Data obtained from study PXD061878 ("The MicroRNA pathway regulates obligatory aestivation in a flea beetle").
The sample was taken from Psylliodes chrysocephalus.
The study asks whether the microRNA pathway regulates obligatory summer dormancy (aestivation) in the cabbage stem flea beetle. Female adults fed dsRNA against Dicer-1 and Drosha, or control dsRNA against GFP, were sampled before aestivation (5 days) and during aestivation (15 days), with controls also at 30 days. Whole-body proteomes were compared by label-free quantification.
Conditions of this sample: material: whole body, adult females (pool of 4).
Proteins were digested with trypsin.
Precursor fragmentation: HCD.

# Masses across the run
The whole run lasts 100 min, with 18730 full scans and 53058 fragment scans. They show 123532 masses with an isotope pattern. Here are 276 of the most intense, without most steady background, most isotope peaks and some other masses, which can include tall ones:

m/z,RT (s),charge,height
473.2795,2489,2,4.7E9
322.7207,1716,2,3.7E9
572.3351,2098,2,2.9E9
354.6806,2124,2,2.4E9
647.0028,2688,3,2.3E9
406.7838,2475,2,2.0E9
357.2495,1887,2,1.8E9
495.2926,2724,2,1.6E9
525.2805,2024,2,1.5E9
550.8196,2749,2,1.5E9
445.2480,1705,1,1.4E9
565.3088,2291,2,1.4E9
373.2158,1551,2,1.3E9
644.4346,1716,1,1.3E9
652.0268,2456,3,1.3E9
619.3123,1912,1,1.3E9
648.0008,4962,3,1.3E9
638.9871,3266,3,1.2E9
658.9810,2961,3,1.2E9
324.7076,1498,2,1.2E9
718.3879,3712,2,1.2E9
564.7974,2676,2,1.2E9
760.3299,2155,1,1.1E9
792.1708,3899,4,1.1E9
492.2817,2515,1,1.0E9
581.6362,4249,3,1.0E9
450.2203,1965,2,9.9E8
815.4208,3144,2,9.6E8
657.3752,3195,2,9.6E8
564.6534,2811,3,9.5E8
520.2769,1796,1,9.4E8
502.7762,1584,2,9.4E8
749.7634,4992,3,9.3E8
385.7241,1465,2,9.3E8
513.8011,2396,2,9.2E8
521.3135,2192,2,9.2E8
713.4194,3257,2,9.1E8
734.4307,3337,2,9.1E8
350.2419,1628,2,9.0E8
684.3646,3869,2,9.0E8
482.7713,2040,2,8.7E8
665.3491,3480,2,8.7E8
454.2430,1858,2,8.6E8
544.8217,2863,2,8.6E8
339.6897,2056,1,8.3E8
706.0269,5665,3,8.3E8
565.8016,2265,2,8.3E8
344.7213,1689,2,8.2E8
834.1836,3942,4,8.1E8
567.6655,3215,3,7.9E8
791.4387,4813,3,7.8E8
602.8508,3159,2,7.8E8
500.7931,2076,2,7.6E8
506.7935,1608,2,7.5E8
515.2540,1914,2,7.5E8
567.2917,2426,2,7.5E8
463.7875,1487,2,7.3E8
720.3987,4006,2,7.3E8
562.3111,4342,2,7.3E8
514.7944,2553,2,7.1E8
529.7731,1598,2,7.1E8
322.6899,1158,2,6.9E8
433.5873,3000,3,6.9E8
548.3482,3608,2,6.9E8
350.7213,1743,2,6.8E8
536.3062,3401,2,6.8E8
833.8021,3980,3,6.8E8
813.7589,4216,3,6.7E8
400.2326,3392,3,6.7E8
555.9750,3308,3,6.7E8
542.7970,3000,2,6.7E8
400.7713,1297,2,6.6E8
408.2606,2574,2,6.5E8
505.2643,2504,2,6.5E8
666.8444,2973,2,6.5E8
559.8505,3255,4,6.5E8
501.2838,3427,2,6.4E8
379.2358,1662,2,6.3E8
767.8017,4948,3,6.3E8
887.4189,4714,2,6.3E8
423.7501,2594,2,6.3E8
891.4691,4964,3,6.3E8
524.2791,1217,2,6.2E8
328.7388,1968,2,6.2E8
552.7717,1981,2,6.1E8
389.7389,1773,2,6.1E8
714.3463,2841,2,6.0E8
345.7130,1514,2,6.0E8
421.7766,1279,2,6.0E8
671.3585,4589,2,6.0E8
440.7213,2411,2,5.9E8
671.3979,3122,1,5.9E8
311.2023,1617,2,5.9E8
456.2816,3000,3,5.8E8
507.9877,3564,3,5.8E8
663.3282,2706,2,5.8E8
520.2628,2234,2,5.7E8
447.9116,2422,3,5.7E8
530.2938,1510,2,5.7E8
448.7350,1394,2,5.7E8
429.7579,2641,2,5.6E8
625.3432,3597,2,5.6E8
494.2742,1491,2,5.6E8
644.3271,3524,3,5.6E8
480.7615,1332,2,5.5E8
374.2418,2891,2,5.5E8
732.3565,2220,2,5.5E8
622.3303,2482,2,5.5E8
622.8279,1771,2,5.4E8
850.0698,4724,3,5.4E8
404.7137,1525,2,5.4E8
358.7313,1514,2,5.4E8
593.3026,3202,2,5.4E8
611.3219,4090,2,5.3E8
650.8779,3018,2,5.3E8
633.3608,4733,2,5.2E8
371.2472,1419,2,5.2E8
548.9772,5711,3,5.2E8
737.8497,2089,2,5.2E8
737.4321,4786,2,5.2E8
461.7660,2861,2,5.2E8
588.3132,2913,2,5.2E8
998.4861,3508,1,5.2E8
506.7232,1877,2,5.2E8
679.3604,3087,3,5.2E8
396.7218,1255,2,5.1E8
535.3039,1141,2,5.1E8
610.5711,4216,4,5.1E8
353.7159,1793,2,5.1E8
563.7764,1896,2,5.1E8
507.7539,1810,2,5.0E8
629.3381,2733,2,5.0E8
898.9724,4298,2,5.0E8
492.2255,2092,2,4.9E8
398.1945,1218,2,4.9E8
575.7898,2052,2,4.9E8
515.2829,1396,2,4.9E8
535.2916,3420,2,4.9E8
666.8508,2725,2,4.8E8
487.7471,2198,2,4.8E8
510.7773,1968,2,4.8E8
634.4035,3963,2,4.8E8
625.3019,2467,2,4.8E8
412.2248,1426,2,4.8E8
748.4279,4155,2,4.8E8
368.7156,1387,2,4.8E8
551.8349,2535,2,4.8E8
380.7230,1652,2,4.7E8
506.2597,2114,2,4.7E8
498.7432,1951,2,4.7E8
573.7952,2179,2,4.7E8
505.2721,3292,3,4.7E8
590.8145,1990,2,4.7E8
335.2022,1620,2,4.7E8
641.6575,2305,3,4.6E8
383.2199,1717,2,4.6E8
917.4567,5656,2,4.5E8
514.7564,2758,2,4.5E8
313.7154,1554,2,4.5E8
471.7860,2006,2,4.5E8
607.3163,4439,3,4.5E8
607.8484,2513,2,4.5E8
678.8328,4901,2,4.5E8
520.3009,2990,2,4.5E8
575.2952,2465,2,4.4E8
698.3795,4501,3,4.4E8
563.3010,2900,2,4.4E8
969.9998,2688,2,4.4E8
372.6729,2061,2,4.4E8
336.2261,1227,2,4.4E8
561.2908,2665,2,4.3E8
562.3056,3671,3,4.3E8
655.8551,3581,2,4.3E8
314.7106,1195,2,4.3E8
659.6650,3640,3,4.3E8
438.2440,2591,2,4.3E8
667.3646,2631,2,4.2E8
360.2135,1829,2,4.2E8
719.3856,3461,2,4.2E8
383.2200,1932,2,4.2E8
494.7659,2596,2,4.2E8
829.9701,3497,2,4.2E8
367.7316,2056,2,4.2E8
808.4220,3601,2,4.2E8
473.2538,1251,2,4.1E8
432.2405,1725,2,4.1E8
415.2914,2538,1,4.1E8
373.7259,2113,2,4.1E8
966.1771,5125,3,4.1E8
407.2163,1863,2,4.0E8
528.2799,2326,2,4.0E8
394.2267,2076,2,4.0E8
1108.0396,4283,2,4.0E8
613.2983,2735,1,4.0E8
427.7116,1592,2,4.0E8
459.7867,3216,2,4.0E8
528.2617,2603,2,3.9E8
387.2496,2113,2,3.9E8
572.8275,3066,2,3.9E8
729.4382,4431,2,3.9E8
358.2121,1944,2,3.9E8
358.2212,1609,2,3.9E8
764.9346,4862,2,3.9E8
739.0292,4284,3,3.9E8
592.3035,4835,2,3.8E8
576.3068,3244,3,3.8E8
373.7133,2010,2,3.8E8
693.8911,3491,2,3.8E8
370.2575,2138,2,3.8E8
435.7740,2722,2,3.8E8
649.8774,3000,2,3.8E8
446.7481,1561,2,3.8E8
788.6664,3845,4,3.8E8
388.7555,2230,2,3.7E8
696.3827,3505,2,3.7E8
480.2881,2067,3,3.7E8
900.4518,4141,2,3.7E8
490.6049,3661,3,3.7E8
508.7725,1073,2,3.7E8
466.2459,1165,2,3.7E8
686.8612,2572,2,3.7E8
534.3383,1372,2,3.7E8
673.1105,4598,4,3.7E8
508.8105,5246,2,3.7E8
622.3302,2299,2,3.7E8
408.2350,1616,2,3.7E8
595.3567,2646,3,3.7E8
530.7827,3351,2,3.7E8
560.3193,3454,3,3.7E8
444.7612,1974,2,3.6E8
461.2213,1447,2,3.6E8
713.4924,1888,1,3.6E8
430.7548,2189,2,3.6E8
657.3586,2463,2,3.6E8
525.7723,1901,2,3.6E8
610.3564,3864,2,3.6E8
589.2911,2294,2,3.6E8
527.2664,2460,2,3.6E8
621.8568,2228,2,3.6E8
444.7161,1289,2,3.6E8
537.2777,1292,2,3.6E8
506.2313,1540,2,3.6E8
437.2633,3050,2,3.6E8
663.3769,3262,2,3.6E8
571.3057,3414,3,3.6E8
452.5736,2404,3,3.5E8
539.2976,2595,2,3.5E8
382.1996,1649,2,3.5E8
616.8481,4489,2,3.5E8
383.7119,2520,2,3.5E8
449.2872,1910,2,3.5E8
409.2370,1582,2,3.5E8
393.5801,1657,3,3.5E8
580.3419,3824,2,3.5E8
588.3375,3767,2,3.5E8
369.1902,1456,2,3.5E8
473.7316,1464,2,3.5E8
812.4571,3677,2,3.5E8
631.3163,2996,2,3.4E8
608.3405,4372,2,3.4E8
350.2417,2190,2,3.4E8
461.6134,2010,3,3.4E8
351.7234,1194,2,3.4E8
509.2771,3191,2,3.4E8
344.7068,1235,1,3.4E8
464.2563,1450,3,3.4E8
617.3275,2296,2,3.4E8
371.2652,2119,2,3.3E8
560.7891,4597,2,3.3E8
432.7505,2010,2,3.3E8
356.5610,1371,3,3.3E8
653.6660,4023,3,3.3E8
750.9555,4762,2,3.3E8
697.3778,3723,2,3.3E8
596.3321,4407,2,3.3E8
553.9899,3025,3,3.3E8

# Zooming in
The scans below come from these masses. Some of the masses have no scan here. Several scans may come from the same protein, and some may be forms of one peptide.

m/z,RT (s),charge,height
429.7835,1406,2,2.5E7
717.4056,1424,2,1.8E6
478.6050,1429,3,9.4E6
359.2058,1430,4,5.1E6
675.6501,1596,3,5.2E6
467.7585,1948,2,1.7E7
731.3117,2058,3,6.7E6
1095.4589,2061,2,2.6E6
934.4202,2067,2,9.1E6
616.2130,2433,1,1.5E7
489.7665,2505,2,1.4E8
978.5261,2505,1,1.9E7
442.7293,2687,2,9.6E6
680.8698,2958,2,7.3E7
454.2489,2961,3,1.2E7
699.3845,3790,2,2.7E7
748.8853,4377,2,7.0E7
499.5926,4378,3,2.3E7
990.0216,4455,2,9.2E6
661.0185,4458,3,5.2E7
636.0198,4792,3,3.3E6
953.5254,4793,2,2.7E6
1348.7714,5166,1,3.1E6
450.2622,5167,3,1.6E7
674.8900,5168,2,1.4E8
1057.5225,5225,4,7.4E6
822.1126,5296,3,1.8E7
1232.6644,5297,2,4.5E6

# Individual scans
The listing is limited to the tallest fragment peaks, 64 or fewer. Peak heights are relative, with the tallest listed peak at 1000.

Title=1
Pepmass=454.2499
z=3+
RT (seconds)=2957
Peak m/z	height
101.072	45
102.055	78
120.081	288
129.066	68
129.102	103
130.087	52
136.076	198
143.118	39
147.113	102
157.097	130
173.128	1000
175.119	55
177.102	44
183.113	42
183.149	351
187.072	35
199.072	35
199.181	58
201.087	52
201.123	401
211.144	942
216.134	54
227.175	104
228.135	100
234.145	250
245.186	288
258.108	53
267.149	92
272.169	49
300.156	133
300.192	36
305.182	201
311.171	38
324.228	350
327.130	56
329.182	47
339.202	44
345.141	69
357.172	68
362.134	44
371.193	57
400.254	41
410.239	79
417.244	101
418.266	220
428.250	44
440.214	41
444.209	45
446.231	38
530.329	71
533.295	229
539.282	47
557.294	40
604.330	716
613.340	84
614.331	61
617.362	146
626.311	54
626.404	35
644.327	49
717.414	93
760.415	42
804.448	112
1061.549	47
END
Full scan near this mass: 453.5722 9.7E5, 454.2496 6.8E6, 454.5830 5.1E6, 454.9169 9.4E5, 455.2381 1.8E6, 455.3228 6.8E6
Sequence: SIVGAESIADLASK
Reliability: 99%
Other candidates: nothing close
Source protein: 6-phosphogluconate dehydrogenase, decarboxylating (PSYICH_LOCUS13550, A0A9P0D8A9)
Peak labels:
101.072,internal-GA-CO
102.055,E immonium
129.066,internal-GA
129.102,y1-H2O
130.087,y1-NH3
147.113,y1
157.097,internal-VG
173.128,a2
183.113,b2-H2O
187.072,internal-AD
201.087,internal-AE
201.123,b2
216.134,y2-H2O
228.135,internal-VGA
234.145,y2
258.108,internal-GAE
267.149,y5++
300.156,internal-IAD
300.192,b3
305.182,y3
339.202,b4-H2O
345.141,internal-GAES
371.193,internal-ADLA
400.254,y4-H2O
410.239,b5-H2O
418.266,y4
428.250,b5
533.295,y5
539.282,b6-H2O
557.294,b6
604.330,y6
626.311,b7-H2O
644.327,b7
717.414,y7
804.448,y8
1061.549,y11

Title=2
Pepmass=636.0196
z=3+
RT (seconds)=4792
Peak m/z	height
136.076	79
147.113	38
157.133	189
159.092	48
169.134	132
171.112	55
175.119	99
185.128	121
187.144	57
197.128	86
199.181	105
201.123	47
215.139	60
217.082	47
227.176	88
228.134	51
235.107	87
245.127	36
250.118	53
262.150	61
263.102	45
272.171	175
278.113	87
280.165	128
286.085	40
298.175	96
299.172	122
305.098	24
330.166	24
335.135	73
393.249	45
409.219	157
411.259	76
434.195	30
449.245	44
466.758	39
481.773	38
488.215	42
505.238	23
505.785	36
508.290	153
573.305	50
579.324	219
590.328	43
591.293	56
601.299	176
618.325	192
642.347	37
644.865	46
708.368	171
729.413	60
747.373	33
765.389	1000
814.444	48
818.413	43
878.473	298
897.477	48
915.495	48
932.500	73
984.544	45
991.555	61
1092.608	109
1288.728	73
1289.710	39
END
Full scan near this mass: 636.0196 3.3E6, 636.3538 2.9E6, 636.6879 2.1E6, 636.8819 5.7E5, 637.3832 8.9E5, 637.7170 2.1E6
Sequence: ALNYGVPVTLIGEAVFSR
Reliability: 99%
Other candidates: nothing close
Source protein: 6-phosphogluconate dehydrogenase, decarboxylating (PSYICH_LOCUS13550, A0A9P0D8A9)
Peak labels:
136.076,Y immonium
157.133,a2
169.134,internal-VP-CO
171.112,internal-IG
175.119,y1
185.128,b2
187.144,internal-TL-CO
197.128,internal-VP
199.181,internal-LI-CO
201.123,internal-VT
215.139,internal-TL
227.176,internal-LI
228.134,internal-LN
235.107,internal-FS
245.127,y2-NH3
250.118,internal-NY-CO
262.150,y2
278.113,internal-NY
280.165,internal-PVT-H2O
298.175,internal-PVT
299.172,b3
335.135,internal-NYG
409.219,y3
411.259,internal-PVTL
508.290,y4
579.324,y5
590.328,a6
601.299,b6-NH3
618.325,b6
644.865,y12++
708.368,y6
747.373,y7-H2O
765.389,y7
814.444,b8
878.473,y8
897.477,b9-H2O
915.495,b9
991.555,y9
1092.608,y10
1288.728,y12

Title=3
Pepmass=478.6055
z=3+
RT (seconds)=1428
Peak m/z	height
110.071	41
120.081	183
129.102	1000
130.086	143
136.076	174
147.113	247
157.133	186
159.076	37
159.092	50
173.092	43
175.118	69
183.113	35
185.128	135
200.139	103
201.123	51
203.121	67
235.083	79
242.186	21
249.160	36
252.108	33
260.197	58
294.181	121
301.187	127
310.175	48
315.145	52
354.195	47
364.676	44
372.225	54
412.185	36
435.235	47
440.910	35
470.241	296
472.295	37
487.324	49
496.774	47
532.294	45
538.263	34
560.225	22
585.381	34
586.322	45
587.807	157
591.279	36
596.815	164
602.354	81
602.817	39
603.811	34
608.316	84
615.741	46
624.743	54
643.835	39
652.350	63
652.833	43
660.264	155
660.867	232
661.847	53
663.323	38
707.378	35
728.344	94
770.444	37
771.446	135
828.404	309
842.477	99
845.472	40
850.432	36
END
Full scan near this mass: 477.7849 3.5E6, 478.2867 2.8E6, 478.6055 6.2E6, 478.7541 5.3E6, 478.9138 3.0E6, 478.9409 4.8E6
Sequence: IKEAFDKDINLK
Reliability: 99%
Other candidates: nothing close
Source protein: 6-phosphogluconate dehydrogenase, decarboxylating (PSYICH_LOCUS13550, A0A9P0D8A9)
Peak labels:
120.081,F immonium
129.102,y1-H2O
130.086,y1-NH3
147.113,y1
242.186,b2
260.197,y2
440.910,y11+++
487.324,y4
496.774,y8++
532.294,y9++
587.807,b10++
596.815,y10++
602.354,y5
652.350,y11-NH3++
660.867,y11++
845.472,y7

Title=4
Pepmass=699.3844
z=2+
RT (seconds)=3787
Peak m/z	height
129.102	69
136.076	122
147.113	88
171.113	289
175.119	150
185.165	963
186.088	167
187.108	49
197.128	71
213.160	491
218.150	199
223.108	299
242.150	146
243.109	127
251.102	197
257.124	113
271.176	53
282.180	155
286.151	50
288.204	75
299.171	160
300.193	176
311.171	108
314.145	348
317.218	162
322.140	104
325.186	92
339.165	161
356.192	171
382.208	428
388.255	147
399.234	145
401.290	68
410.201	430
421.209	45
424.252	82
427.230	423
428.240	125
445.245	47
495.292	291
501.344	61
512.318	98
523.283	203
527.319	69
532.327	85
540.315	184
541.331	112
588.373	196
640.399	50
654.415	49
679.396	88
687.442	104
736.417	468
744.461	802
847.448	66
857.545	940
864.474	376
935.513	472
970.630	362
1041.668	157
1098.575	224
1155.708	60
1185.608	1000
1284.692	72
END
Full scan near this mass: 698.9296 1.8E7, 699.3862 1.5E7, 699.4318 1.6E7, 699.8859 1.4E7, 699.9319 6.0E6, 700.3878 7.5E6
Sequence: IVSYAQGFMLLR
Reliability: 99%
Other candidates: nothing close
Source protein: 6-phosphogluconate dehydrogenase, decarboxylating (PSYICH_LOCUS13550, A0A9P0D8A9)
Peak labels:
136.076,Y immonium
175.119,y1
185.165,a2
213.160,b2
257.124,internal-AQG
271.176,y2-NH3
282.180,b3-H2O
288.204,y2
300.193,b3
322.140,internal-SYA
401.290,y3
421.209,internal-VSYA
445.245,b4-H2O
532.327,y4
679.396,y5
736.417,y6
847.448,y7-NH3
864.474,y7
935.513,y8
1098.575,y9
1185.608,y10
Looks chimeric with: LGANAILGVSLAVAK [z=2] - y1 147.113, b2 171.113, y2 218.150, b3 242.150, y3 317.218, b4 356.192, y4 388.255, b5 427.230, b6 540.315, y6 588.373, y7 687.442, y8 744.461, y9 857.545, y10 970.630, y11 1041.668, y12 1155.708

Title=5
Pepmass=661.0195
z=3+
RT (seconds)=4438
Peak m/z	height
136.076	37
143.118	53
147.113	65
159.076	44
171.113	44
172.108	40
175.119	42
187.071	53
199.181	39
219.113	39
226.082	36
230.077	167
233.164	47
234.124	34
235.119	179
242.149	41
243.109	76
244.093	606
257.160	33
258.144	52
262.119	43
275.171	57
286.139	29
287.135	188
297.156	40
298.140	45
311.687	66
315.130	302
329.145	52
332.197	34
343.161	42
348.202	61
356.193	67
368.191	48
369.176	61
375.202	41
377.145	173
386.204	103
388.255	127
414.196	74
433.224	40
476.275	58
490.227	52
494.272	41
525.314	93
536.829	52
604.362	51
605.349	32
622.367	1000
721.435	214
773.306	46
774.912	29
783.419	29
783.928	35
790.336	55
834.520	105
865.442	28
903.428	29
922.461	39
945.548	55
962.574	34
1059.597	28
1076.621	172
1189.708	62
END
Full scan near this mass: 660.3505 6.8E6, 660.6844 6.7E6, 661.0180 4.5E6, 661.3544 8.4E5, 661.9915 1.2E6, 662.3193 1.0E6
Sequence: AGDAVDNFINQLVPHLQK with an M+2 precursor
Reliability: 99%
Other candidates: nothing close
Source protein: 6-phosphogluconate dehydrogenase, decarboxylating (PSYICH_LOCUS13550, A0A9P0D8A9)
Peak labels:
143.118,internal-AV-CO
147.113,y1
159.076,internal-DA-CO
171.113,internal-AV
187.071,internal-DA
226.082,b3-H2O
230.077,internal-DN
234.124,internal-NF-CO
235.119,internal-PH
242.149,internal-QL
243.109,internal-NQ
244.093,b3
257.160,y2-H2O
258.144,y2-NH3
262.119,internal-NF
275.171,y2
286.139,internal-DAV
287.135,a4
311.687,y5++
315.130,b4
329.145,internal-VDN
343.161,internal-GDAV
348.202,internal-PHL
356.193,internal-INQ
375.202,internal-NFI
377.145,internal-DNF
386.204,a5
388.255,y3
414.196,b5
490.227,internal-DNFI
525.314,y4
622.367,y5
721.435,y6
773.306,b8-NH3
774.912,y13-NH3++
783.419,y13++
790.336,b8
834.520,y7
903.428,b9
945.548,y8-NH3
962.574,y8
1059.597,y9-NH3
1076.621,y9
1189.708,y10

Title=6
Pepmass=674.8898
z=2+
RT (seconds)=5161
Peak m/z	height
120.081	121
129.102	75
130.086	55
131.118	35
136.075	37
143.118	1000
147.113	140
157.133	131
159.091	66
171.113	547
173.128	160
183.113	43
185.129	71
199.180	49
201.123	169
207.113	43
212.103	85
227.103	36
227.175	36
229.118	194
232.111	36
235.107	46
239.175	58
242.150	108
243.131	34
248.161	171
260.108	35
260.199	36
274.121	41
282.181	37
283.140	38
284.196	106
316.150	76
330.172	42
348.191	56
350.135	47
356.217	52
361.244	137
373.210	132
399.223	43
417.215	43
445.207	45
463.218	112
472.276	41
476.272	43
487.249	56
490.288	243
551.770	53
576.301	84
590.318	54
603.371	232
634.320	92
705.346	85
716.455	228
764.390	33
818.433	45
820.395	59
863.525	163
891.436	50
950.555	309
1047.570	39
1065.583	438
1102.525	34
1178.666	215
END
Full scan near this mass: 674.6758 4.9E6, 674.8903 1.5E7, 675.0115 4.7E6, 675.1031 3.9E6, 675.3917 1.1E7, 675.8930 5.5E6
Sequence: GILDSFLIEITK
Reliability: 99%
Other candidates: nothing close
Source protein: 6-phosphogluconate dehydrogenase, decarboxylating (PSYICH_LOCUS13550, A0A9P0D8A9)
Peak labels:
120.081,F immonium
129.102,y1-H2O
130.086,y1-NH3
143.118,a2
147.113,y1
171.113,b2
199.180,internal-IL-CO
201.123,internal-LD-CO
207.113,internal-SF-CO
227.175,internal-IL
229.118,internal-LD
235.107,internal-SF
248.161,y2
284.196,b3
316.150,internal-LDS
348.191,internal-SFL
350.135,internal-DSF
356.217,internal-LIE
361.244,y3
399.223,b4
463.218,internal-LDSF
472.276,y4-H2O
490.288,y4
603.371,y5
716.455,y6
863.525,y7
950.555,y8
1047.570,y9-H2O
1065.583,y9
1178.666,y10

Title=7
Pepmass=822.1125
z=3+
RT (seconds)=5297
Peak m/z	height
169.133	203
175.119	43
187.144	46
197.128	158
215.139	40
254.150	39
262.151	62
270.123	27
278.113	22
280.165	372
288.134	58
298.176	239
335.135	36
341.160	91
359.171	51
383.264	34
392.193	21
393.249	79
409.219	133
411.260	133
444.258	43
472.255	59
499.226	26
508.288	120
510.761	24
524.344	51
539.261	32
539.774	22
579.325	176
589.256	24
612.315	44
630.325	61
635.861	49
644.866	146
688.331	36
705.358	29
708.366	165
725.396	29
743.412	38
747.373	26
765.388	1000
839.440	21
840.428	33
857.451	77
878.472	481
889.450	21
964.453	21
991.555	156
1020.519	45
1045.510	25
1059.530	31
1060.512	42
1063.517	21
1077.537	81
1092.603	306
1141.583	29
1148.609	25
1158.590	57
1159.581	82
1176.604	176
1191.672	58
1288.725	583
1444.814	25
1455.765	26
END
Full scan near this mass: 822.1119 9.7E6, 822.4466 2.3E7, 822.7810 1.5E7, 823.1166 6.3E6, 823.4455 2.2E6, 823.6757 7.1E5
Against scan 2, this peptide measures about 558.28 Da heavier. Recurring here: scan 2's y5, y6, y7, y8, y9, y10, y12 and y12++. Moved by the same mass: that scan's b2 to 743.412 (b7 here), b3 to 857.451 (b8 here), b6 to 1176.604 (b11 here).
Sequence: WTAISALNYGVPVTLIGEAVFSR
Reliability: 99%
Other candidates: nothing close
Source protein: 6-phosphogluconate dehydrogenase, decarboxylating (PSYICH_LOCUS13550, A0A9P0D8A9)
Peak labels:
169.133,internal-VP-CO
175.119,y1
187.144,internal-TL-CO
197.128,internal-VP
215.139,internal-TL
254.150,internal-GVP
262.151,y2
270.123,b2-H2O
278.113,internal-NY
280.165,internal-PVT-H2O
288.134,b2
298.176,internal-PVT
335.135,internal-NYG
341.160,b3-H2O
359.171,b3
392.193,y3-NH3
409.219,y3
411.260,internal-PVTL
444.258,a4
472.255,b4
508.288,y4
524.344,internal-PVTLI
579.325,y5
612.315,b6-H2O
630.325,b6
635.861,y12-H2O++
644.866,y12++
708.366,y6
725.396,b7-H2O
743.412,b7
747.373,y7-H2O
765.388,y7
839.440,b8-H2O
840.428,b8-NH3
857.451,b8
878.472,y8
991.555,y9
1020.519,b9
1059.530,b10-H2O
1060.512,b10-NH3
1077.537,b10
1092.603,y10
1148.609,a11
1158.590,b11-H2O
1159.581,b11-NH3
1176.604,b11
1191.672,y11
1288.725,y12
1444.814,y14
1455.765,b14-H2O

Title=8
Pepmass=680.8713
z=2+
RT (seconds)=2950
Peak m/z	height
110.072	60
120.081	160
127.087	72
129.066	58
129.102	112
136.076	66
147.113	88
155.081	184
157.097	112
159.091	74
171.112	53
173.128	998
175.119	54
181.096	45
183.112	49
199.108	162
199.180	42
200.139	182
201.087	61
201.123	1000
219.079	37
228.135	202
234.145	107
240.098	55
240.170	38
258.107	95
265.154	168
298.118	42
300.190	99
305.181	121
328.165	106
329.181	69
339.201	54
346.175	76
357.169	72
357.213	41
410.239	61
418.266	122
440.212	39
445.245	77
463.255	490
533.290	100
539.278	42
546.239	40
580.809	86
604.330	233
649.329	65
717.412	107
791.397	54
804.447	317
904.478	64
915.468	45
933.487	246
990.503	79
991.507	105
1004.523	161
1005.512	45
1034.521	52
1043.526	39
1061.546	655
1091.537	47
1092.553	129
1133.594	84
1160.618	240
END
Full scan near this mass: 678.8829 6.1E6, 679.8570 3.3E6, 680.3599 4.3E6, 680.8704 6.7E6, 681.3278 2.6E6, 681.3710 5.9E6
Same neutral mass as scan 1, at another charge and at about the same time. Shared peaks include that scan's y2, y3, y4, y5, y6, y7, y8 and y11.
Sequence: SIVGAESIADLASK
Reliability: 99%
Other candidates: nothing close
Source protein: 6-phosphogluconate dehydrogenase, decarboxylating (PSYICH_LOCUS13550, A0A9P0D8A9)
Peak labels:
129.066,internal-GA
129.102,y1-H2O
147.113,y1
157.097,internal-VG
173.128,a2
183.112,b2-H2O
201.087,internal-AE
201.123,b2
228.135,internal-VGA
234.145,y2
240.098,internal-GAE-H2O
258.107,internal-GAE
300.190,b3
305.181,y3
339.201,b4-H2O
357.213,b4
410.239,b5-H2O
418.266,y4
533.290,y5
539.278,b6-H2O
580.809,y12++
604.330,y6
717.412,y7
804.447,y8
915.468,y9-H2O
933.487,y9
1004.523,y10
1043.526,y11-H2O
1061.546,y11
1160.618,y12

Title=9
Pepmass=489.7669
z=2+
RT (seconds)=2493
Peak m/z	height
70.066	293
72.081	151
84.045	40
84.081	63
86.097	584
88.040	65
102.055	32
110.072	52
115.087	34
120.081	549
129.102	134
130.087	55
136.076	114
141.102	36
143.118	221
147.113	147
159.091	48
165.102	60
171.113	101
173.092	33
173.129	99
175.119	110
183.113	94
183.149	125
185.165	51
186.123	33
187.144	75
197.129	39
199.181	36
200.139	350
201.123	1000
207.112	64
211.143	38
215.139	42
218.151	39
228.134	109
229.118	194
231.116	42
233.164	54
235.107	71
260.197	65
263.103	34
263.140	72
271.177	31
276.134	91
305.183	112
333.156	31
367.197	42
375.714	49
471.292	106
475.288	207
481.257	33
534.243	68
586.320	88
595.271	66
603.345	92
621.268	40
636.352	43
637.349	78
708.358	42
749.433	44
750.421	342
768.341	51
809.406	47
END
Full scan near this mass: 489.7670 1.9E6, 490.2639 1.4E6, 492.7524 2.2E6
Sequence: DIFQGISAK
Reliability: 99%
Other candidates: nothing close
Source protein: 6-phosphogluconate dehydrogenase, decarboxylating (PSYICH_LOCUS13550, A0A9P0D8A9)
Peak labels:
84.045,Q-NH3 immonium
84.081,K-NH3 immonium
86.097,L/I immonium
88.040,a1
120.081,F immonium
129.102,y1-H2O
130.087,y1-NH3
143.118,internal-GI-CO
147.113,y1
171.113,internal-GI
200.139,y2-H2O
201.123,a2
218.151,y2
229.118,b2
276.134,internal-FQ
305.183,y3
333.156,internal-FQG
367.197,y7-NH3++
375.714,y7++
475.288,y5
481.257,precursor-NH3++
586.320,y6-NH3
603.345,y6
750.421,y7

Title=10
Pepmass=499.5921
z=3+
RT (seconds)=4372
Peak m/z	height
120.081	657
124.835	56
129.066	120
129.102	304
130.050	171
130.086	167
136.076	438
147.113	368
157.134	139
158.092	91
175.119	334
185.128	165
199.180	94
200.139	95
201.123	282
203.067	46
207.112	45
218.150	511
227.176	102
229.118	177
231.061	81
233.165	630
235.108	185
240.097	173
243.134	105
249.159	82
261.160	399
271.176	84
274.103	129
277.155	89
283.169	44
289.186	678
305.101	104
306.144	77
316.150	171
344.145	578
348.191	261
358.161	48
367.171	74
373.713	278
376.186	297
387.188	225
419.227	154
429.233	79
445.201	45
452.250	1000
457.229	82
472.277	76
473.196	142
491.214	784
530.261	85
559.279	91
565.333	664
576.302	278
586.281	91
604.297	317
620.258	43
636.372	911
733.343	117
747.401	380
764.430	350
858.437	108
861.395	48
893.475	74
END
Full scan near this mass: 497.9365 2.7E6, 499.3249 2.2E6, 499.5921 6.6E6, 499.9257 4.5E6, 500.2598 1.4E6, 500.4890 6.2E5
Sequence: FLDDLEQALYAAK
Reliability: 99%
Other candidates: nothing close
Source protein: 6-phosphogluconate dehydrogenase, decarboxylating (PSYICH_LOCUS13550, A0A9P0D8A9)
Peak labels:
120.081,F immonium
129.102,y1-H2O
130.086,y1-NH3
136.076,Y immonium
147.113,y1
157.134,internal-AL-CO
185.128,internal-AL
200.139,y2-H2O
201.123,y2-NH3
203.067,internal-DD-CO
207.112,internal-YA-CO
218.150,y2
229.118,internal-LD
231.061,internal-DD
233.165,a2
235.108,internal-YA
243.134,internal-LE
249.159,internal-LY-CO
261.160,b2
271.176,y3-H2O
277.155,internal-LY
283.169,y5++
289.186,y3
306.144,internal-YAA
344.145,internal-LDD
348.191,a3
358.161,internal-DLE
376.186,b3
419.227,internal-ALYA
452.250,y4
457.229,internal-LDDL
491.214,b4
565.333,y5
576.302,a5
586.281,b5-H2O
604.297,b5
636.372,y6
733.343,b6
747.401,y7-NH3
764.430,y7
861.395,b7
893.475,y8

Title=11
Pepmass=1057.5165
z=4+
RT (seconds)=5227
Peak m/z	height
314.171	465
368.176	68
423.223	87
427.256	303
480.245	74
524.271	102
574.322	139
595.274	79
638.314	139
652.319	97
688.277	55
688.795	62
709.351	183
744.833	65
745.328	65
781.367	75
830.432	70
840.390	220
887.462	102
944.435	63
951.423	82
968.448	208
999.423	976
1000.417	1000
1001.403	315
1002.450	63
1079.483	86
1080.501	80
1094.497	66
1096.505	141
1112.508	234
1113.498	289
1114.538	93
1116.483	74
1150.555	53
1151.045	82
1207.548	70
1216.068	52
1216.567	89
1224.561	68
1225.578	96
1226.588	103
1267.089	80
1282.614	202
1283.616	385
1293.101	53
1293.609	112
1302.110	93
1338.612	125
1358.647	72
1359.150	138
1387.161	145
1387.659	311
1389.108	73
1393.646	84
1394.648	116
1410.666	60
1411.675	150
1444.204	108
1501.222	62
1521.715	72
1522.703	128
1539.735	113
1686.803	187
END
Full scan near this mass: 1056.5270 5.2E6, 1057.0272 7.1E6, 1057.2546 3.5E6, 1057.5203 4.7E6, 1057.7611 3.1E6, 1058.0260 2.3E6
Sequence: MVHNGIEYGDMQLIGEVYHLMTALGINQQQMANTFEK with an M+3 precursor
Reliability: 75%
Other candidates: MVHNGIEYGDMQ[Deamidated]LIGEVYHLMTALGINQQQMANTFEK with an M+2 precursor (10%)
A deamidated peptide is hard to tell from a heavier isotope of the unmodified one.
Source protein: 6-phosphogluconate dehydrogenase, decarboxylating (PSYICH_LOCUS13550, A0A9P0D8A9)
Peak labels for the leading candidate:
368.176,b3
423.223,y3
524.271,y4
638.314,y5
652.319,b6
709.351,y6
744.833,b13++
745.328,b13++ isotope
781.367,b7
840.390,y7
944.435,b8
951.423,y8-NH3
968.448,y8
1079.483,y9-NH3
1096.505,y9
1116.483,b10
1150.555,b20++
1207.548,y10-NH3
1216.068,b21++
1216.567,b21++ isotope
1224.561,y10
1283.616,y22++
1293.101,b23-H2O++
1293.609,b23-NH3++
1302.110,b23++
1338.612,y11
1358.647,b24++
1359.150,b24++ isotope
1387.161,b25++
1387.659,b25++ isotope

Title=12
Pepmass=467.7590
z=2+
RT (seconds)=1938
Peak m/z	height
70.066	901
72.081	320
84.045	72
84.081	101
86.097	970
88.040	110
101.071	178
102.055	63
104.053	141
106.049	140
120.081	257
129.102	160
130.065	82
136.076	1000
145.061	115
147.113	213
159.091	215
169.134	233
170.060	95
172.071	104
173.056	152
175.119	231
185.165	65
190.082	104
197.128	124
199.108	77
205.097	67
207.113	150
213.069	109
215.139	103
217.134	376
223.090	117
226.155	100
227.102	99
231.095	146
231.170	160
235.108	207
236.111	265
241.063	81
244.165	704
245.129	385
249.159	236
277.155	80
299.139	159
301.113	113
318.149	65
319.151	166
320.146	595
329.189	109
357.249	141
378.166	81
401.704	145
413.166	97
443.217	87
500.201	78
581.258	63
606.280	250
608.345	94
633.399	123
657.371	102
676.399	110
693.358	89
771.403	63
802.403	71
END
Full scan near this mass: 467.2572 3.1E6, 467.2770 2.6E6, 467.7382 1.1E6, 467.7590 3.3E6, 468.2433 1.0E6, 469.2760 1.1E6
Sequence: DGQYLLPK with an M+1 precursor
Reliability: 70%
Other candidates: nothing close
Source protein: 6-phosphogluconate dehydrogenase, decarboxylating (PSYICH_LOCUS13550, A0A9P0D8A9), if the peptide is right
Peak labels:
70.066,P immonium
84.045,Q-NH3 immonium
84.081,K-NH3 immonium
86.097,L/I immonium
88.040,a1
101.071,Q immonium
129.102,y1-H2O
136.076,Y immonium
145.061,a2
147.113,y1
173.056,b2
226.155,y2-H2O
244.165,y2
301.113,b3
357.249,y3
633.399,y5

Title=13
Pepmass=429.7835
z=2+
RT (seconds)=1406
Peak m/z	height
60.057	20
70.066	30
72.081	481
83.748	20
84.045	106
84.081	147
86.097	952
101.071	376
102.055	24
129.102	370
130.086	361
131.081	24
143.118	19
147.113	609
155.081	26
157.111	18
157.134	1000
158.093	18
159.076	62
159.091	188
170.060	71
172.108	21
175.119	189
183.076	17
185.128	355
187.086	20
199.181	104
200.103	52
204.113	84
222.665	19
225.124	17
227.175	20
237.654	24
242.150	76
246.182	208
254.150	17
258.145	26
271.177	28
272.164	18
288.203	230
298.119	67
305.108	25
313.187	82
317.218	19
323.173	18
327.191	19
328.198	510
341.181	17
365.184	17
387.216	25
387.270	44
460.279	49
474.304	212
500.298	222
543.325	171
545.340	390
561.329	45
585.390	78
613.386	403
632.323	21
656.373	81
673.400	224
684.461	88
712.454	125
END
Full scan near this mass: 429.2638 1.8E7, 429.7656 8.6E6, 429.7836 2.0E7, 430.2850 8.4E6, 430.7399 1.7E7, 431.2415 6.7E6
Sequence: RVMLLVK
Reliability: 80%
Other candidates: nothing close
Source protein: 6-phosphogluconate dehydrogenase, decarboxylating (PSYICH_LOCUS13550, A0A9P0D8A9), if the peptide is right
Peak labels:
72.081,V immonium
84.081,K-NH3 immonium
86.097,L/I immonium
129.102,y1-H2O
130.086,y1-NH3
147.113,y1
246.182,y2
387.216,b3
500.298,b4
585.390,a5
613.386,b5
684.461,a6
712.454,b6
Looks chimeric with: ALQASVLR [z=2] - y1 175.119, b2 185.128, y2 288.203, b3 313.187, y3 387.270, y4 474.304, y5 545.340, y6 673.400

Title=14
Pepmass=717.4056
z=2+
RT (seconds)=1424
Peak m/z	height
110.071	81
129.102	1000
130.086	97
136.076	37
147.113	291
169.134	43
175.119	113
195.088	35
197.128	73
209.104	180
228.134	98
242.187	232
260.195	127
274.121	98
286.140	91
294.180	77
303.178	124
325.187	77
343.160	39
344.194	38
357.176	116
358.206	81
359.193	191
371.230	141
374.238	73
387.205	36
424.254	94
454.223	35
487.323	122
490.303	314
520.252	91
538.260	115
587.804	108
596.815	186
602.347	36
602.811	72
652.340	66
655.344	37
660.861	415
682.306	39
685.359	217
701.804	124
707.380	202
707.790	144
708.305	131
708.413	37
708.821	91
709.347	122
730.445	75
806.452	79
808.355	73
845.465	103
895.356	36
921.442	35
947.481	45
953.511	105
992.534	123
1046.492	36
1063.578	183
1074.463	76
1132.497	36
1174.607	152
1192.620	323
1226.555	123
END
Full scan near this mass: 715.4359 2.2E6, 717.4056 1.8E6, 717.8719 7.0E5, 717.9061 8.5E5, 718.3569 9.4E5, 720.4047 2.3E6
Same neutral mass as scan 3, in a different charge state and at about the same time. Shared peaks include scan 3's b10++, y1, y2, y4, y5, y7, y10++ and y11++.
Sequence: IKEAFDKDINLK
Reliability: 99%
Other candidates: nothing close
Source protein: 6-phosphogluconate dehydrogenase, decarboxylating (PSYICH_LOCUS13550, A0A9P0D8A9)
Peak labels:
129.102,y1-H2O
130.086,y1-NH3
147.113,y1
242.187,b2
260.195,y2
343.160,internal-DIN
371.230,b3
374.238,y3
424.254,b4-H2O
487.323,y4
587.804,b10++
596.815,y10++
602.347,y5
652.340,y11-NH3++
660.861,y11++
730.445,y6
845.465,y7
947.481,b8
992.534,y8
1063.578,y9
1174.607,b10
1192.620,y10

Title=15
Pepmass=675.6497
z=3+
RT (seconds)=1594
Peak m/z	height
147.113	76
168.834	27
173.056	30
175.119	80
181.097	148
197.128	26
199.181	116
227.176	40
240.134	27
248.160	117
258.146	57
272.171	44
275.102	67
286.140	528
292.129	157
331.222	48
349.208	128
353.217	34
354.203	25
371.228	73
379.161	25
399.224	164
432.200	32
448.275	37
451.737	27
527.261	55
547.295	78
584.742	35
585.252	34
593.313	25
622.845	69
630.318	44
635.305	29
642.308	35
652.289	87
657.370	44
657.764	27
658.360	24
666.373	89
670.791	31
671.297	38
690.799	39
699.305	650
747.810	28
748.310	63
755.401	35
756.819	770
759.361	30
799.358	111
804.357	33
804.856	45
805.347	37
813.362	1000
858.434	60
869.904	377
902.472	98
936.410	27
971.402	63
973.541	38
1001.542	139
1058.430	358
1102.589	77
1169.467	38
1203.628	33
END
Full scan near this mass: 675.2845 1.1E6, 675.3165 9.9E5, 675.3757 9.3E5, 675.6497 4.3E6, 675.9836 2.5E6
Sequence: GDIIIDGGNSEYQDSERR with an M+1 precursor
Reliability: 99%
Other candidates: nothing close
Source protein: 6-phosphogluconate dehydrogenase, decarboxylating (PSYICH_LOCUS13550, A0A9P0D8A9)
Peak labels:
173.056,b2
175.119,y1
199.181,internal-II-CO
227.176,internal-II
258.146,a3
286.140,b3
292.129,internal-YQ
331.222,y2
371.228,a4
399.224,b4
547.295,y4
670.791,y11++
671.297,y11++ isotope
690.799,y12-NH3++
699.305,y12++
747.810,y13-H2O++
748.310,y13-NH3++
756.819,y13++
804.357,y14-H2O++
804.856,y14-NH3++
813.362,y14++
869.904,y15++
936.410,y7-NH3

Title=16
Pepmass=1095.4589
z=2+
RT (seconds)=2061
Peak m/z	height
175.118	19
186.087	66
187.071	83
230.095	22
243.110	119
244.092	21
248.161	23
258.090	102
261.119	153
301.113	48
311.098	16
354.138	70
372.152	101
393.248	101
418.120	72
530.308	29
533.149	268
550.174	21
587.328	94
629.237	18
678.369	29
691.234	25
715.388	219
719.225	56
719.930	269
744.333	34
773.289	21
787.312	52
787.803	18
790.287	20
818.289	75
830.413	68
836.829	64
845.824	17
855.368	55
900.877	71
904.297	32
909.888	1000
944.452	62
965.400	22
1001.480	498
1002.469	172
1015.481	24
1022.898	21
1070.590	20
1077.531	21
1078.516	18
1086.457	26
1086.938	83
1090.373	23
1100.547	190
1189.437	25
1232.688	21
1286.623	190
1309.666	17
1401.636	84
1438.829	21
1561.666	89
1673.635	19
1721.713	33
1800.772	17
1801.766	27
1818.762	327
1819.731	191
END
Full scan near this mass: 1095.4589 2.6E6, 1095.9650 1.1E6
Sequence: ADGQPC[Carbamidomethyl]C[Carbamidomethyl]DWVGNDGAGHFVK
Reliability: 99%
Other candidates: nothing close
Source protein: 6-phosphogluconate dehydrogenase, decarboxylating (PSYICH_LOCUS13550, A0A9P0D8A9)
Peak labels:
186.087,internal-GQ
187.071,b2
230.095,internal-PC[Carbamidomethyl]-CO
244.092,b3
258.090,internal-PC[Carbamidomethyl]
301.113,internal-DGQ
354.138,b4-H2O
372.152,b4
393.248,y3
418.120,internal-PC[Carbamidomethyl]C[Carbamidomethyl]
530.308,y4
533.149,internal-PC[Carbamidomethyl]C[Carbamidomethyl]D
587.328,y5
629.237,b6
715.388,y7
719.225,internal-PC[Carbamidomethyl]C[Carbamidomethyl]DW
818.289,internal-PC[Carbamidomethyl]C[Carbamidomethyl]DWV
830.413,y8
900.877,y16-H2O++
904.297,b8
909.888,y16++
944.452,y9
965.400,y17-NH3++
1001.480,y10
1086.457,precursor-H2O++
1086.938,precursor-NH3++
1090.373,b9
1100.547,y11
1189.437,b10
1286.623,y12
1401.636,y13
1561.666,y14
1721.713,y15
1800.772,y16-H2O
1801.766,y16-H2O isotope
1818.762,y16

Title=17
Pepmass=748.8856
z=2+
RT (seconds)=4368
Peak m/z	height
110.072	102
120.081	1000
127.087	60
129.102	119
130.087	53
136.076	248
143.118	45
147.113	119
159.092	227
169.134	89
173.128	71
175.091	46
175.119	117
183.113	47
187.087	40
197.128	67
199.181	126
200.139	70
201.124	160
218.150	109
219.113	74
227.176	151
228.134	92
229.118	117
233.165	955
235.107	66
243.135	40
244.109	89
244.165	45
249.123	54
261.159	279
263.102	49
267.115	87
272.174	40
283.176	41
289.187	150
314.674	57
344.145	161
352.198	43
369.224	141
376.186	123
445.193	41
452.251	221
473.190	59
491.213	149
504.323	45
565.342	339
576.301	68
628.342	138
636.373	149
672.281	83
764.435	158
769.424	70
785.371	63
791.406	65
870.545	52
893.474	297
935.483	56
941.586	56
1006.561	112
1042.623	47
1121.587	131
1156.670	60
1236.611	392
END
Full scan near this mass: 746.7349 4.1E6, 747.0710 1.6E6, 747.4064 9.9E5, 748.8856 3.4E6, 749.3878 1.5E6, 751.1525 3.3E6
Same neutral mass as scan 10, at another charge and at about the same time. Recurring here: scan 10's y1, y2, y3, y4, y5, y6, y7 and y8.
Sequence: FLDDLEQALYAAK
Reliability: 99%
Other candidates: nothing close
Source protein: 6-phosphogluconate dehydrogenase, decarboxylating (PSYICH_LOCUS13550, A0A9P0D8A9)
Peak labels:
120.081,F immonium
129.102,y1-H2O
130.087,y1-NH3
136.076,Y immonium
147.113,y1
200.139,y2-H2O
201.124,y2-NH3
218.150,y2
229.118,internal-LD
233.165,a2
235.107,internal-YA
243.135,internal-LE
261.159,b2
289.187,y3
344.145,internal-LDD
376.186,b3
452.251,y4
473.190,internal-DDLE
491.213,b4
565.342,y5
636.373,y6
764.435,y7
893.474,y8
1006.561,y9
1121.587,y10
1236.611,y11

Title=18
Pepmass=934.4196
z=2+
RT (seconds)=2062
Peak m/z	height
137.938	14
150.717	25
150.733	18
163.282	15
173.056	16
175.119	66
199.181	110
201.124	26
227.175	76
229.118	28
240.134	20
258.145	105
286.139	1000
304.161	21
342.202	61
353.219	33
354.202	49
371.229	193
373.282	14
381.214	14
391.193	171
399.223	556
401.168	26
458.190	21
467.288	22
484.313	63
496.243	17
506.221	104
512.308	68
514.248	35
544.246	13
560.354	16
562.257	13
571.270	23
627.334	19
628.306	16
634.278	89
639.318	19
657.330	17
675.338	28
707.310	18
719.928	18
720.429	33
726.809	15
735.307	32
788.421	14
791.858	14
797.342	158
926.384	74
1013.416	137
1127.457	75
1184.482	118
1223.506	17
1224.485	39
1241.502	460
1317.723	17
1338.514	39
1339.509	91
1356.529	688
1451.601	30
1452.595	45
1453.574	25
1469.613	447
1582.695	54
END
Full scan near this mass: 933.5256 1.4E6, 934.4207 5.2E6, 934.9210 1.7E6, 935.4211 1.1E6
Sequence: GDIIIDGGNSEYQDSER
Reliability: 99%
Other candidates: nothing close
Source protein: 6-phosphogluconate dehydrogenase, decarboxylating (PSYICH_LOCUS13550, A0A9P0D8A9)
Peak labels:
173.056,b2
175.119,y1
199.181,internal-II-CO
201.124,internal-DI-CO
227.175,internal-II
229.118,internal-DI
258.145,a3
286.139,b3
304.161,y2
342.202,internal-DII
371.229,a4
381.214,b4-H2O
391.193,y3
399.223,b4
484.313,a5
506.221,y4
512.308,b5
627.334,b6
634.278,y5
735.307,y13++
791.858,y14++
797.342,y6
926.384,y7
1013.416,y8
1127.457,y9
1184.482,y10
1224.485,y11-NH3
1241.502,y11
1338.514,y12-H2O
1339.509,y12-NH3
1356.529,y12
1451.601,y13-H2O
1452.595,y13-NH3
1469.613,y13
1582.695,y14

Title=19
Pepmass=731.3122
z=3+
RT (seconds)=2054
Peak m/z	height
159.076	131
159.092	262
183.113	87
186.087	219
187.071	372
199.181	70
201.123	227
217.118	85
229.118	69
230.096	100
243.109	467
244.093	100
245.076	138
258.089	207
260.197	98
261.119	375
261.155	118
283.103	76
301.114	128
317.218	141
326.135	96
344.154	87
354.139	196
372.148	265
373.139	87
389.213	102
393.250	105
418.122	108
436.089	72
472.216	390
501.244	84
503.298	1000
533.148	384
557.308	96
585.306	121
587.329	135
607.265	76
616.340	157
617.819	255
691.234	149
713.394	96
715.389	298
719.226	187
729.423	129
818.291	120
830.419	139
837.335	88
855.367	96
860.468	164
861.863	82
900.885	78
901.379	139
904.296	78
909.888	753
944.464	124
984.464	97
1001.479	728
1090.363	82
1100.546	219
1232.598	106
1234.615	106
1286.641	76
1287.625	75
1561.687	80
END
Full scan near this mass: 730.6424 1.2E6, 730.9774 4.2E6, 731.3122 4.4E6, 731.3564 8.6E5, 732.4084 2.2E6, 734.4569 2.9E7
Sequence: ADGQPC[Carbamidomethyl]C[Carbamidomethyl]DWVGNDGAGHFVK with an M+2 precursor
Reliability: 99%
Other candidates: nothing close
Source protein: 6-phosphogluconate dehydrogenase, decarboxylating (PSYICH_LOCUS13550, A0A9P0D8A9)
Peak labels:
159.076,a2
159.092,W immonium
186.087,internal-GAG
187.071,b2
244.093,b3
301.114,internal-DGQ
344.154,a4
354.139,b4-H2O
372.148,b4
393.250,y3
418.122,internal-PC[Carbamidomethyl]C[Carbamidomethyl]
501.244,y10++
533.148,internal-PC[Carbamidomethyl]C[Carbamidomethyl]D
587.329,y5
715.389,y7
719.226,internal-PC[Carbamidomethyl]C[Carbamidomethyl]DW
818.291,internal-PC[Carbamidomethyl]C[Carbamidomethyl]DWV
830.419,y8
900.885,y16-H2O++
901.379,y16-NH3++
904.296,b8
909.888,y16++
944.464,y9
984.464,y10-NH3
1001.479,y10
1090.363,b9
1100.546,y11
1286.641,y12
1561.687,y14

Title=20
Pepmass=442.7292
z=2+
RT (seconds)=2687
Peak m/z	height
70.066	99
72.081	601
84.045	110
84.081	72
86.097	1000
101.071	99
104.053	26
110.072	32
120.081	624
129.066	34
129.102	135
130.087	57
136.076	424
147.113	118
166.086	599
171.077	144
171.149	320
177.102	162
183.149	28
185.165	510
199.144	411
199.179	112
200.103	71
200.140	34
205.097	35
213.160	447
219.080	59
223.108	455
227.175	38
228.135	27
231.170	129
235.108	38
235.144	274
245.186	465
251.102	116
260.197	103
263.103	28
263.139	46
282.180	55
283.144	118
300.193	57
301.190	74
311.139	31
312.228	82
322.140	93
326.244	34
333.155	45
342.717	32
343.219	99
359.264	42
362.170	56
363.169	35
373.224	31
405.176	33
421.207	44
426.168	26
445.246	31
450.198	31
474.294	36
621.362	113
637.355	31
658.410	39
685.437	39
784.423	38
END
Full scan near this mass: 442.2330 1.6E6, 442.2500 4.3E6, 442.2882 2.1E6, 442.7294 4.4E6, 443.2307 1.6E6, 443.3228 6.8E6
Compared with scan 4, the neutral mass is about 513.31 Da lighter. Shared peaks include that scan's b2 and b3. Shifted by that mass: that scan's y5 to 166.086 (y1 here), y6 to 223.108 (y2 here).
Sequence: IVSYAQGF
Reliability: 85%
Other candidates: nothing close
Source protein: 6-phosphogluconate dehydrogenase, decarboxylating (PSYICH_LOCUS13550, A0A9P0D8A9)
Peak labels:
72.081,V immonium
84.045,Q-NH3 immonium
86.097,L/I immonium
101.071,Q immonium
120.081,F immonium
136.076,Y immonium
166.086,y1
185.165,a2
200.103,internal-AQ
205.097,y2-H2O
213.160,b2
223.108,y2
235.108,internal-YA
251.102,internal-SY
282.180,b3-H2O
300.193,b3
322.140,internal-SYA
333.155,y3-H2O
363.169,internal-YAQ
405.176,y4-NH3
421.207,internal-VSYA
445.246,b4-H2O
450.198,internal-SYAQ

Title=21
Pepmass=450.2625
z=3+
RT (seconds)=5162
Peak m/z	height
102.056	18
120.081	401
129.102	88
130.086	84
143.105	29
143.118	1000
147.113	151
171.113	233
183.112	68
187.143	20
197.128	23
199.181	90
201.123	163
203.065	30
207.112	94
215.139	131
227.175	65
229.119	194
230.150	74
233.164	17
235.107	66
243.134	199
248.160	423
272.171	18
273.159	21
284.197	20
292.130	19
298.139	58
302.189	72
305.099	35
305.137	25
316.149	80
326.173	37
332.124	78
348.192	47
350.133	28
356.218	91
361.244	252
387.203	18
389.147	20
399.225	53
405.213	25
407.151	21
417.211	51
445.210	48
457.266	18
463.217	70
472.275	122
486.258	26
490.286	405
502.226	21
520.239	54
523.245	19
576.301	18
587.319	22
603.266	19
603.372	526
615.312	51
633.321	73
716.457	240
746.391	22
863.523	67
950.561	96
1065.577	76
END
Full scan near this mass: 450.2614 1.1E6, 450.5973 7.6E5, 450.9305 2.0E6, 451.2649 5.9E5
The same neutral mass as scan 6, in a different charge state and at about the same time. Recurring here: that scan's y2, y3, y4, y5, y6, y7, y8 and y9.
Sequence: GILDSFLIEITK
Reliability: 99%
Other candidates: nothing close
Source protein: 6-phosphogluconate dehydrogenase, decarboxylating (PSYICH_LOCUS13550, A0A9P0D8A9)
Peak labels:
102.056,E immonium
120.081,F immonium
129.102,y1-H2O
130.086,y1-NH3
143.118,a2
147.113,y1
171.113,b2
187.143,internal-IT-CO
197.128,internal-IT-H2O
199.181,internal-IL-CO
201.123,internal-LD-CO
203.065,internal-DS
207.112,internal-SF-CO
215.139,internal-IT
227.175,internal-IL
229.119,internal-LD
230.150,y2-H2O
235.107,internal-SF
243.134,internal-IE
248.160,y2
284.197,b3
298.139,internal-LDS-H2O
302.189,y5++
316.149,internal-LDS
332.124,internal-DSF-H2O
348.192,internal-SFL
350.133,internal-DSF
356.218,internal-LIE
361.244,y3
399.225,b4
457.266,internal-IEIT
463.217,internal-LDSF
472.275,y4-H2O
486.258,b5
490.286,y4
603.372,y5
615.312,b6-H2O
633.321,b6
716.457,y6
863.523,y7
950.561,y8
1065.577,y9

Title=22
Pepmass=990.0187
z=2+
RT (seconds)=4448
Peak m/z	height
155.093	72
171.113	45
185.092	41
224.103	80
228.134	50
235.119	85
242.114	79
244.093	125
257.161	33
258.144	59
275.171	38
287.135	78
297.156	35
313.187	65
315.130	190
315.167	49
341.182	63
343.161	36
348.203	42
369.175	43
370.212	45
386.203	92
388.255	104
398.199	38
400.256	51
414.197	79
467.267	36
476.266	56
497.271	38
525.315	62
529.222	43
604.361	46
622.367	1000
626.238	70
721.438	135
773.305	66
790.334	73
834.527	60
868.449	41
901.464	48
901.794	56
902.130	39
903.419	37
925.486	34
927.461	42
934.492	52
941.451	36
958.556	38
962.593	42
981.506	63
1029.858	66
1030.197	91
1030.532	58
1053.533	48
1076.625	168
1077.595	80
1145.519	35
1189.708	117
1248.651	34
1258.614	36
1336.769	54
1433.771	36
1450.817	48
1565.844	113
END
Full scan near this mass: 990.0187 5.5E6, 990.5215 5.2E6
Sequence: AGDAVDNFINQLVPHLQK
Reliability: 99%
Other candidates: nothing close
Source protein: 6-phosphogluconate dehydrogenase, decarboxylating (PSYICH_LOCUS13550, A0A9P0D8A9)
Peak labels:
171.113,internal-AV
228.134,internal-IN
235.119,internal-PH
244.093,b3
257.161,y2-H2O
258.144,y2-NH3
275.171,y2
287.135,a4
315.130,b4
343.161,internal-GDAV
348.203,internal-PHL
386.203,a5
388.255,y3
414.197,b5
525.315,y4
529.222,b6
622.367,y5
626.238,b7-NH3
721.438,y6
773.305,b8-NH3
790.334,b8
834.527,y7
903.419,b9
962.593,y8
981.506,precursor-NH3++
1076.625,y9
1145.519,b11
1189.708,y10
1258.614,b12
1336.769,y11
1433.771,y12-NH3
1450.817,y12
1565.844,y13

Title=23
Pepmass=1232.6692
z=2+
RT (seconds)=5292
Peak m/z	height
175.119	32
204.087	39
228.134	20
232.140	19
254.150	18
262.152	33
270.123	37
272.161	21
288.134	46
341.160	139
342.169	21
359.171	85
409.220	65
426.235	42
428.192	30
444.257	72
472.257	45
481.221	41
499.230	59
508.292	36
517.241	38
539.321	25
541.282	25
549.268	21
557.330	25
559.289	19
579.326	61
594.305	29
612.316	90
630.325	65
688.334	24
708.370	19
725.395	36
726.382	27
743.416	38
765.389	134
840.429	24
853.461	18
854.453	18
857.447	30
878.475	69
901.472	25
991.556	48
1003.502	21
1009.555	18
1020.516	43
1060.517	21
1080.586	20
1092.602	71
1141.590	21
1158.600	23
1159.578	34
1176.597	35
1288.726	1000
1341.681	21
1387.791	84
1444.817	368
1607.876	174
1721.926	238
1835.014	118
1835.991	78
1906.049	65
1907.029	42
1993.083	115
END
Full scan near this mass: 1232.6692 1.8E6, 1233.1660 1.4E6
The same neutral mass as scan 7, in a different charge state and at about the same time. Shared peaks include scan 7's y5, y6, y7, y8, y9, y10, y12 and y14.
Sequence: WTAISALNYGVPVTLIGEAVFSR
Reliability: 99%
Other candidates: nothing close
Source protein: 6-phosphogluconate dehydrogenase, decarboxylating (PSYICH_LOCUS13550, A0A9P0D8A9)
Peak labels:
175.119,y1
228.134,internal-LN
254.150,internal-GVP
262.152,y2
270.123,b2-H2O
272.161,internal-AIS
288.134,b2
341.160,b3-H2O
359.171,b3
409.220,y3
472.257,b4
508.292,y4
541.282,b5-H2O
559.289,b5
579.326,y5
612.316,b6-H2O
630.325,b6
708.370,y6
725.395,b7-H2O
743.416,b7
765.389,y7
840.429,b8-NH3
857.447,b8
878.475,y8
991.556,y9
1003.502,b9-NH3
1020.516,b9
1060.517,b10-NH3
1080.586,y21-NH3++
1092.602,y10
1158.600,b11-H2O
1159.578,b11-NH3
1176.597,b11
1288.726,y12
1387.791,y13
1444.817,y14
1607.876,y15
1721.926,y16
1835.014,y17
1906.049,y18
1993.083,y19

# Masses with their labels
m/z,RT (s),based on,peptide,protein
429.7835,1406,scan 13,RVMLLVK (uncertain),"6-phosphogluconate dehydrogenase, decarboxylating (A0A9P0D8A9), if the peptide is right"
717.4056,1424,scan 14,IKEAFDKDINLK,"6-phosphogluconate dehydrogenase, decarboxylating (A0A9P0D8A9)"
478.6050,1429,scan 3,IKEAFDKDINLK,"6-phosphogluconate dehydrogenase, decarboxylating (A0A9P0D8A9)"
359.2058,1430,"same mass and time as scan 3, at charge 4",IKEAFDKDINLK,"6-phosphogluconate dehydrogenase, decarboxylating (A0A9P0D8A9)"
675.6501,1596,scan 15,GDIIIDGGNSEYQDSERR with an M+1 precursor,"6-phosphogluconate dehydrogenase, decarboxylating (A0A9P0D8A9)"
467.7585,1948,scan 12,DGQYLLPK with an M+1 precursor (uncertain),"6-phosphogluconate dehydrogenase, decarboxylating (A0A9P0D8A9), if the peptide is right"
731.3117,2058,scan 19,ADGQPC[Carbamidomethyl]C[Carbamidomethyl]DWVGNDGAGHFVK with an M+2 precursor,"6-phosphogluconate dehydrogenase, decarboxylating (A0A9P0D8A9)"
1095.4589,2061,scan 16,ADGQPC[Carbamidomethyl]C[Carbamidomethyl]DWVGNDGAGHFVK,"6-phosphogluconate dehydrogenase, decarboxylating (A0A9P0D8A9)"
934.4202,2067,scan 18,GDIIIDGGNSEYQDSER,"6-phosphogluconate dehydrogenase, decarboxylating (A0A9P0D8A9)"
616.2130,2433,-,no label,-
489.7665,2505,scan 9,DIFQGISAK,"6-phosphogluconate dehydrogenase, decarboxylating (A0A9P0D8A9)"
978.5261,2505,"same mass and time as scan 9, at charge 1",DIFQGISAK,"6-phosphogluconate dehydrogenase, decarboxylating (A0A9P0D8A9)"
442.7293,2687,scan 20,IVSYAQGF,"6-phosphogluconate dehydrogenase, decarboxylating (A0A9P0D8A9)"
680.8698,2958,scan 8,SIVGAESIADLASK,"6-phosphogluconate dehydrogenase, decarboxylating (A0A9P0D8A9)"
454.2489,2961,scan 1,SIVGAESIADLASK,"6-phosphogluconate dehydrogenase, decarboxylating (A0A9P0D8A9)"
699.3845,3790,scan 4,IVSYAQGFMLLR,"6-phosphogluconate dehydrogenase, decarboxylating (A0A9P0D8A9)"
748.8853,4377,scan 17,FLDDLEQALYAAK,"6-phosphogluconate dehydrogenase, decarboxylating (A0A9P0D8A9)"
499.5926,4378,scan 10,FLDDLEQALYAAK,"6-phosphogluconate dehydrogenase, decarboxylating (A0A9P0D8A9)"
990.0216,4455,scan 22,AGDAVDNFINQLVPHLQK,"6-phosphogluconate dehydrogenase, decarboxylating (A0A9P0D8A9)"
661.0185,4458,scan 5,AGDAVDNFINQLVPHLQK with an M+2 precursor,"6-phosphogluconate dehydrogenase, decarboxylating (A0A9P0D8A9)"
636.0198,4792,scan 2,ALNYGVPVTLIGEAVFSR,"6-phosphogluconate dehydrogenase, decarboxylating (A0A9P0D8A9)"
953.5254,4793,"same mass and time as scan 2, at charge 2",ALNYGVPVTLIGEAVFSR,"6-phosphogluconate dehydrogenase, decarboxylating (A0A9P0D8A9)"
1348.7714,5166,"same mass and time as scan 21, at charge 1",GILDSFLIEITK,"6-phosphogluconate dehydrogenase, decarboxylating (A0A9P0D8A9)"
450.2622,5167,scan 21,GILDSFLIEITK,"6-phosphogluconate dehydrogenase, decarboxylating (A0A9P0D8A9)"
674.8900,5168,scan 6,GILDSFLIEITK,"6-phosphogluconate dehydrogenase, decarboxylating (A0A9P0D8A9)"
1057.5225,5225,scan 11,MVHNGIEYGDMQLIGEVYHLMTALGINQQQMANTFEK with an M+3 precursor (uncertain),"6-phosphogluconate dehydrogenase, decarboxylating (A0A9P0D8A9)"
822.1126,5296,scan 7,WTAISALNYGVPVTLIGEAVFSR,"6-phosphogluconate dehydrogenase, decarboxylating (A0A9P0D8A9)"
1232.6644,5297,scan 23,WTAISALNYGVPVTLIGEAVFSR,"6-phosphogluconate dehydrogenase, decarboxylating (A0A9P0D8A9)"

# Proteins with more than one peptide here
- Scans 1, 2, 3, 4, 5, 6, 7, 8, 9, 10, 11, 14, 15, 16, 17, 18, 19, 20, 21, 22 and 23: 14 peptides of 6-phosphogluconate dehydrogenase, decarboxylating (PSYICH_LOCUS13550, A0A9P0D8A9). These scans cover residues 52-65, 78-113, 156-221, 225-236, 265-287, 317-341 and 374-385 of its 481 residues. Scans 12 and 13 may belong here too.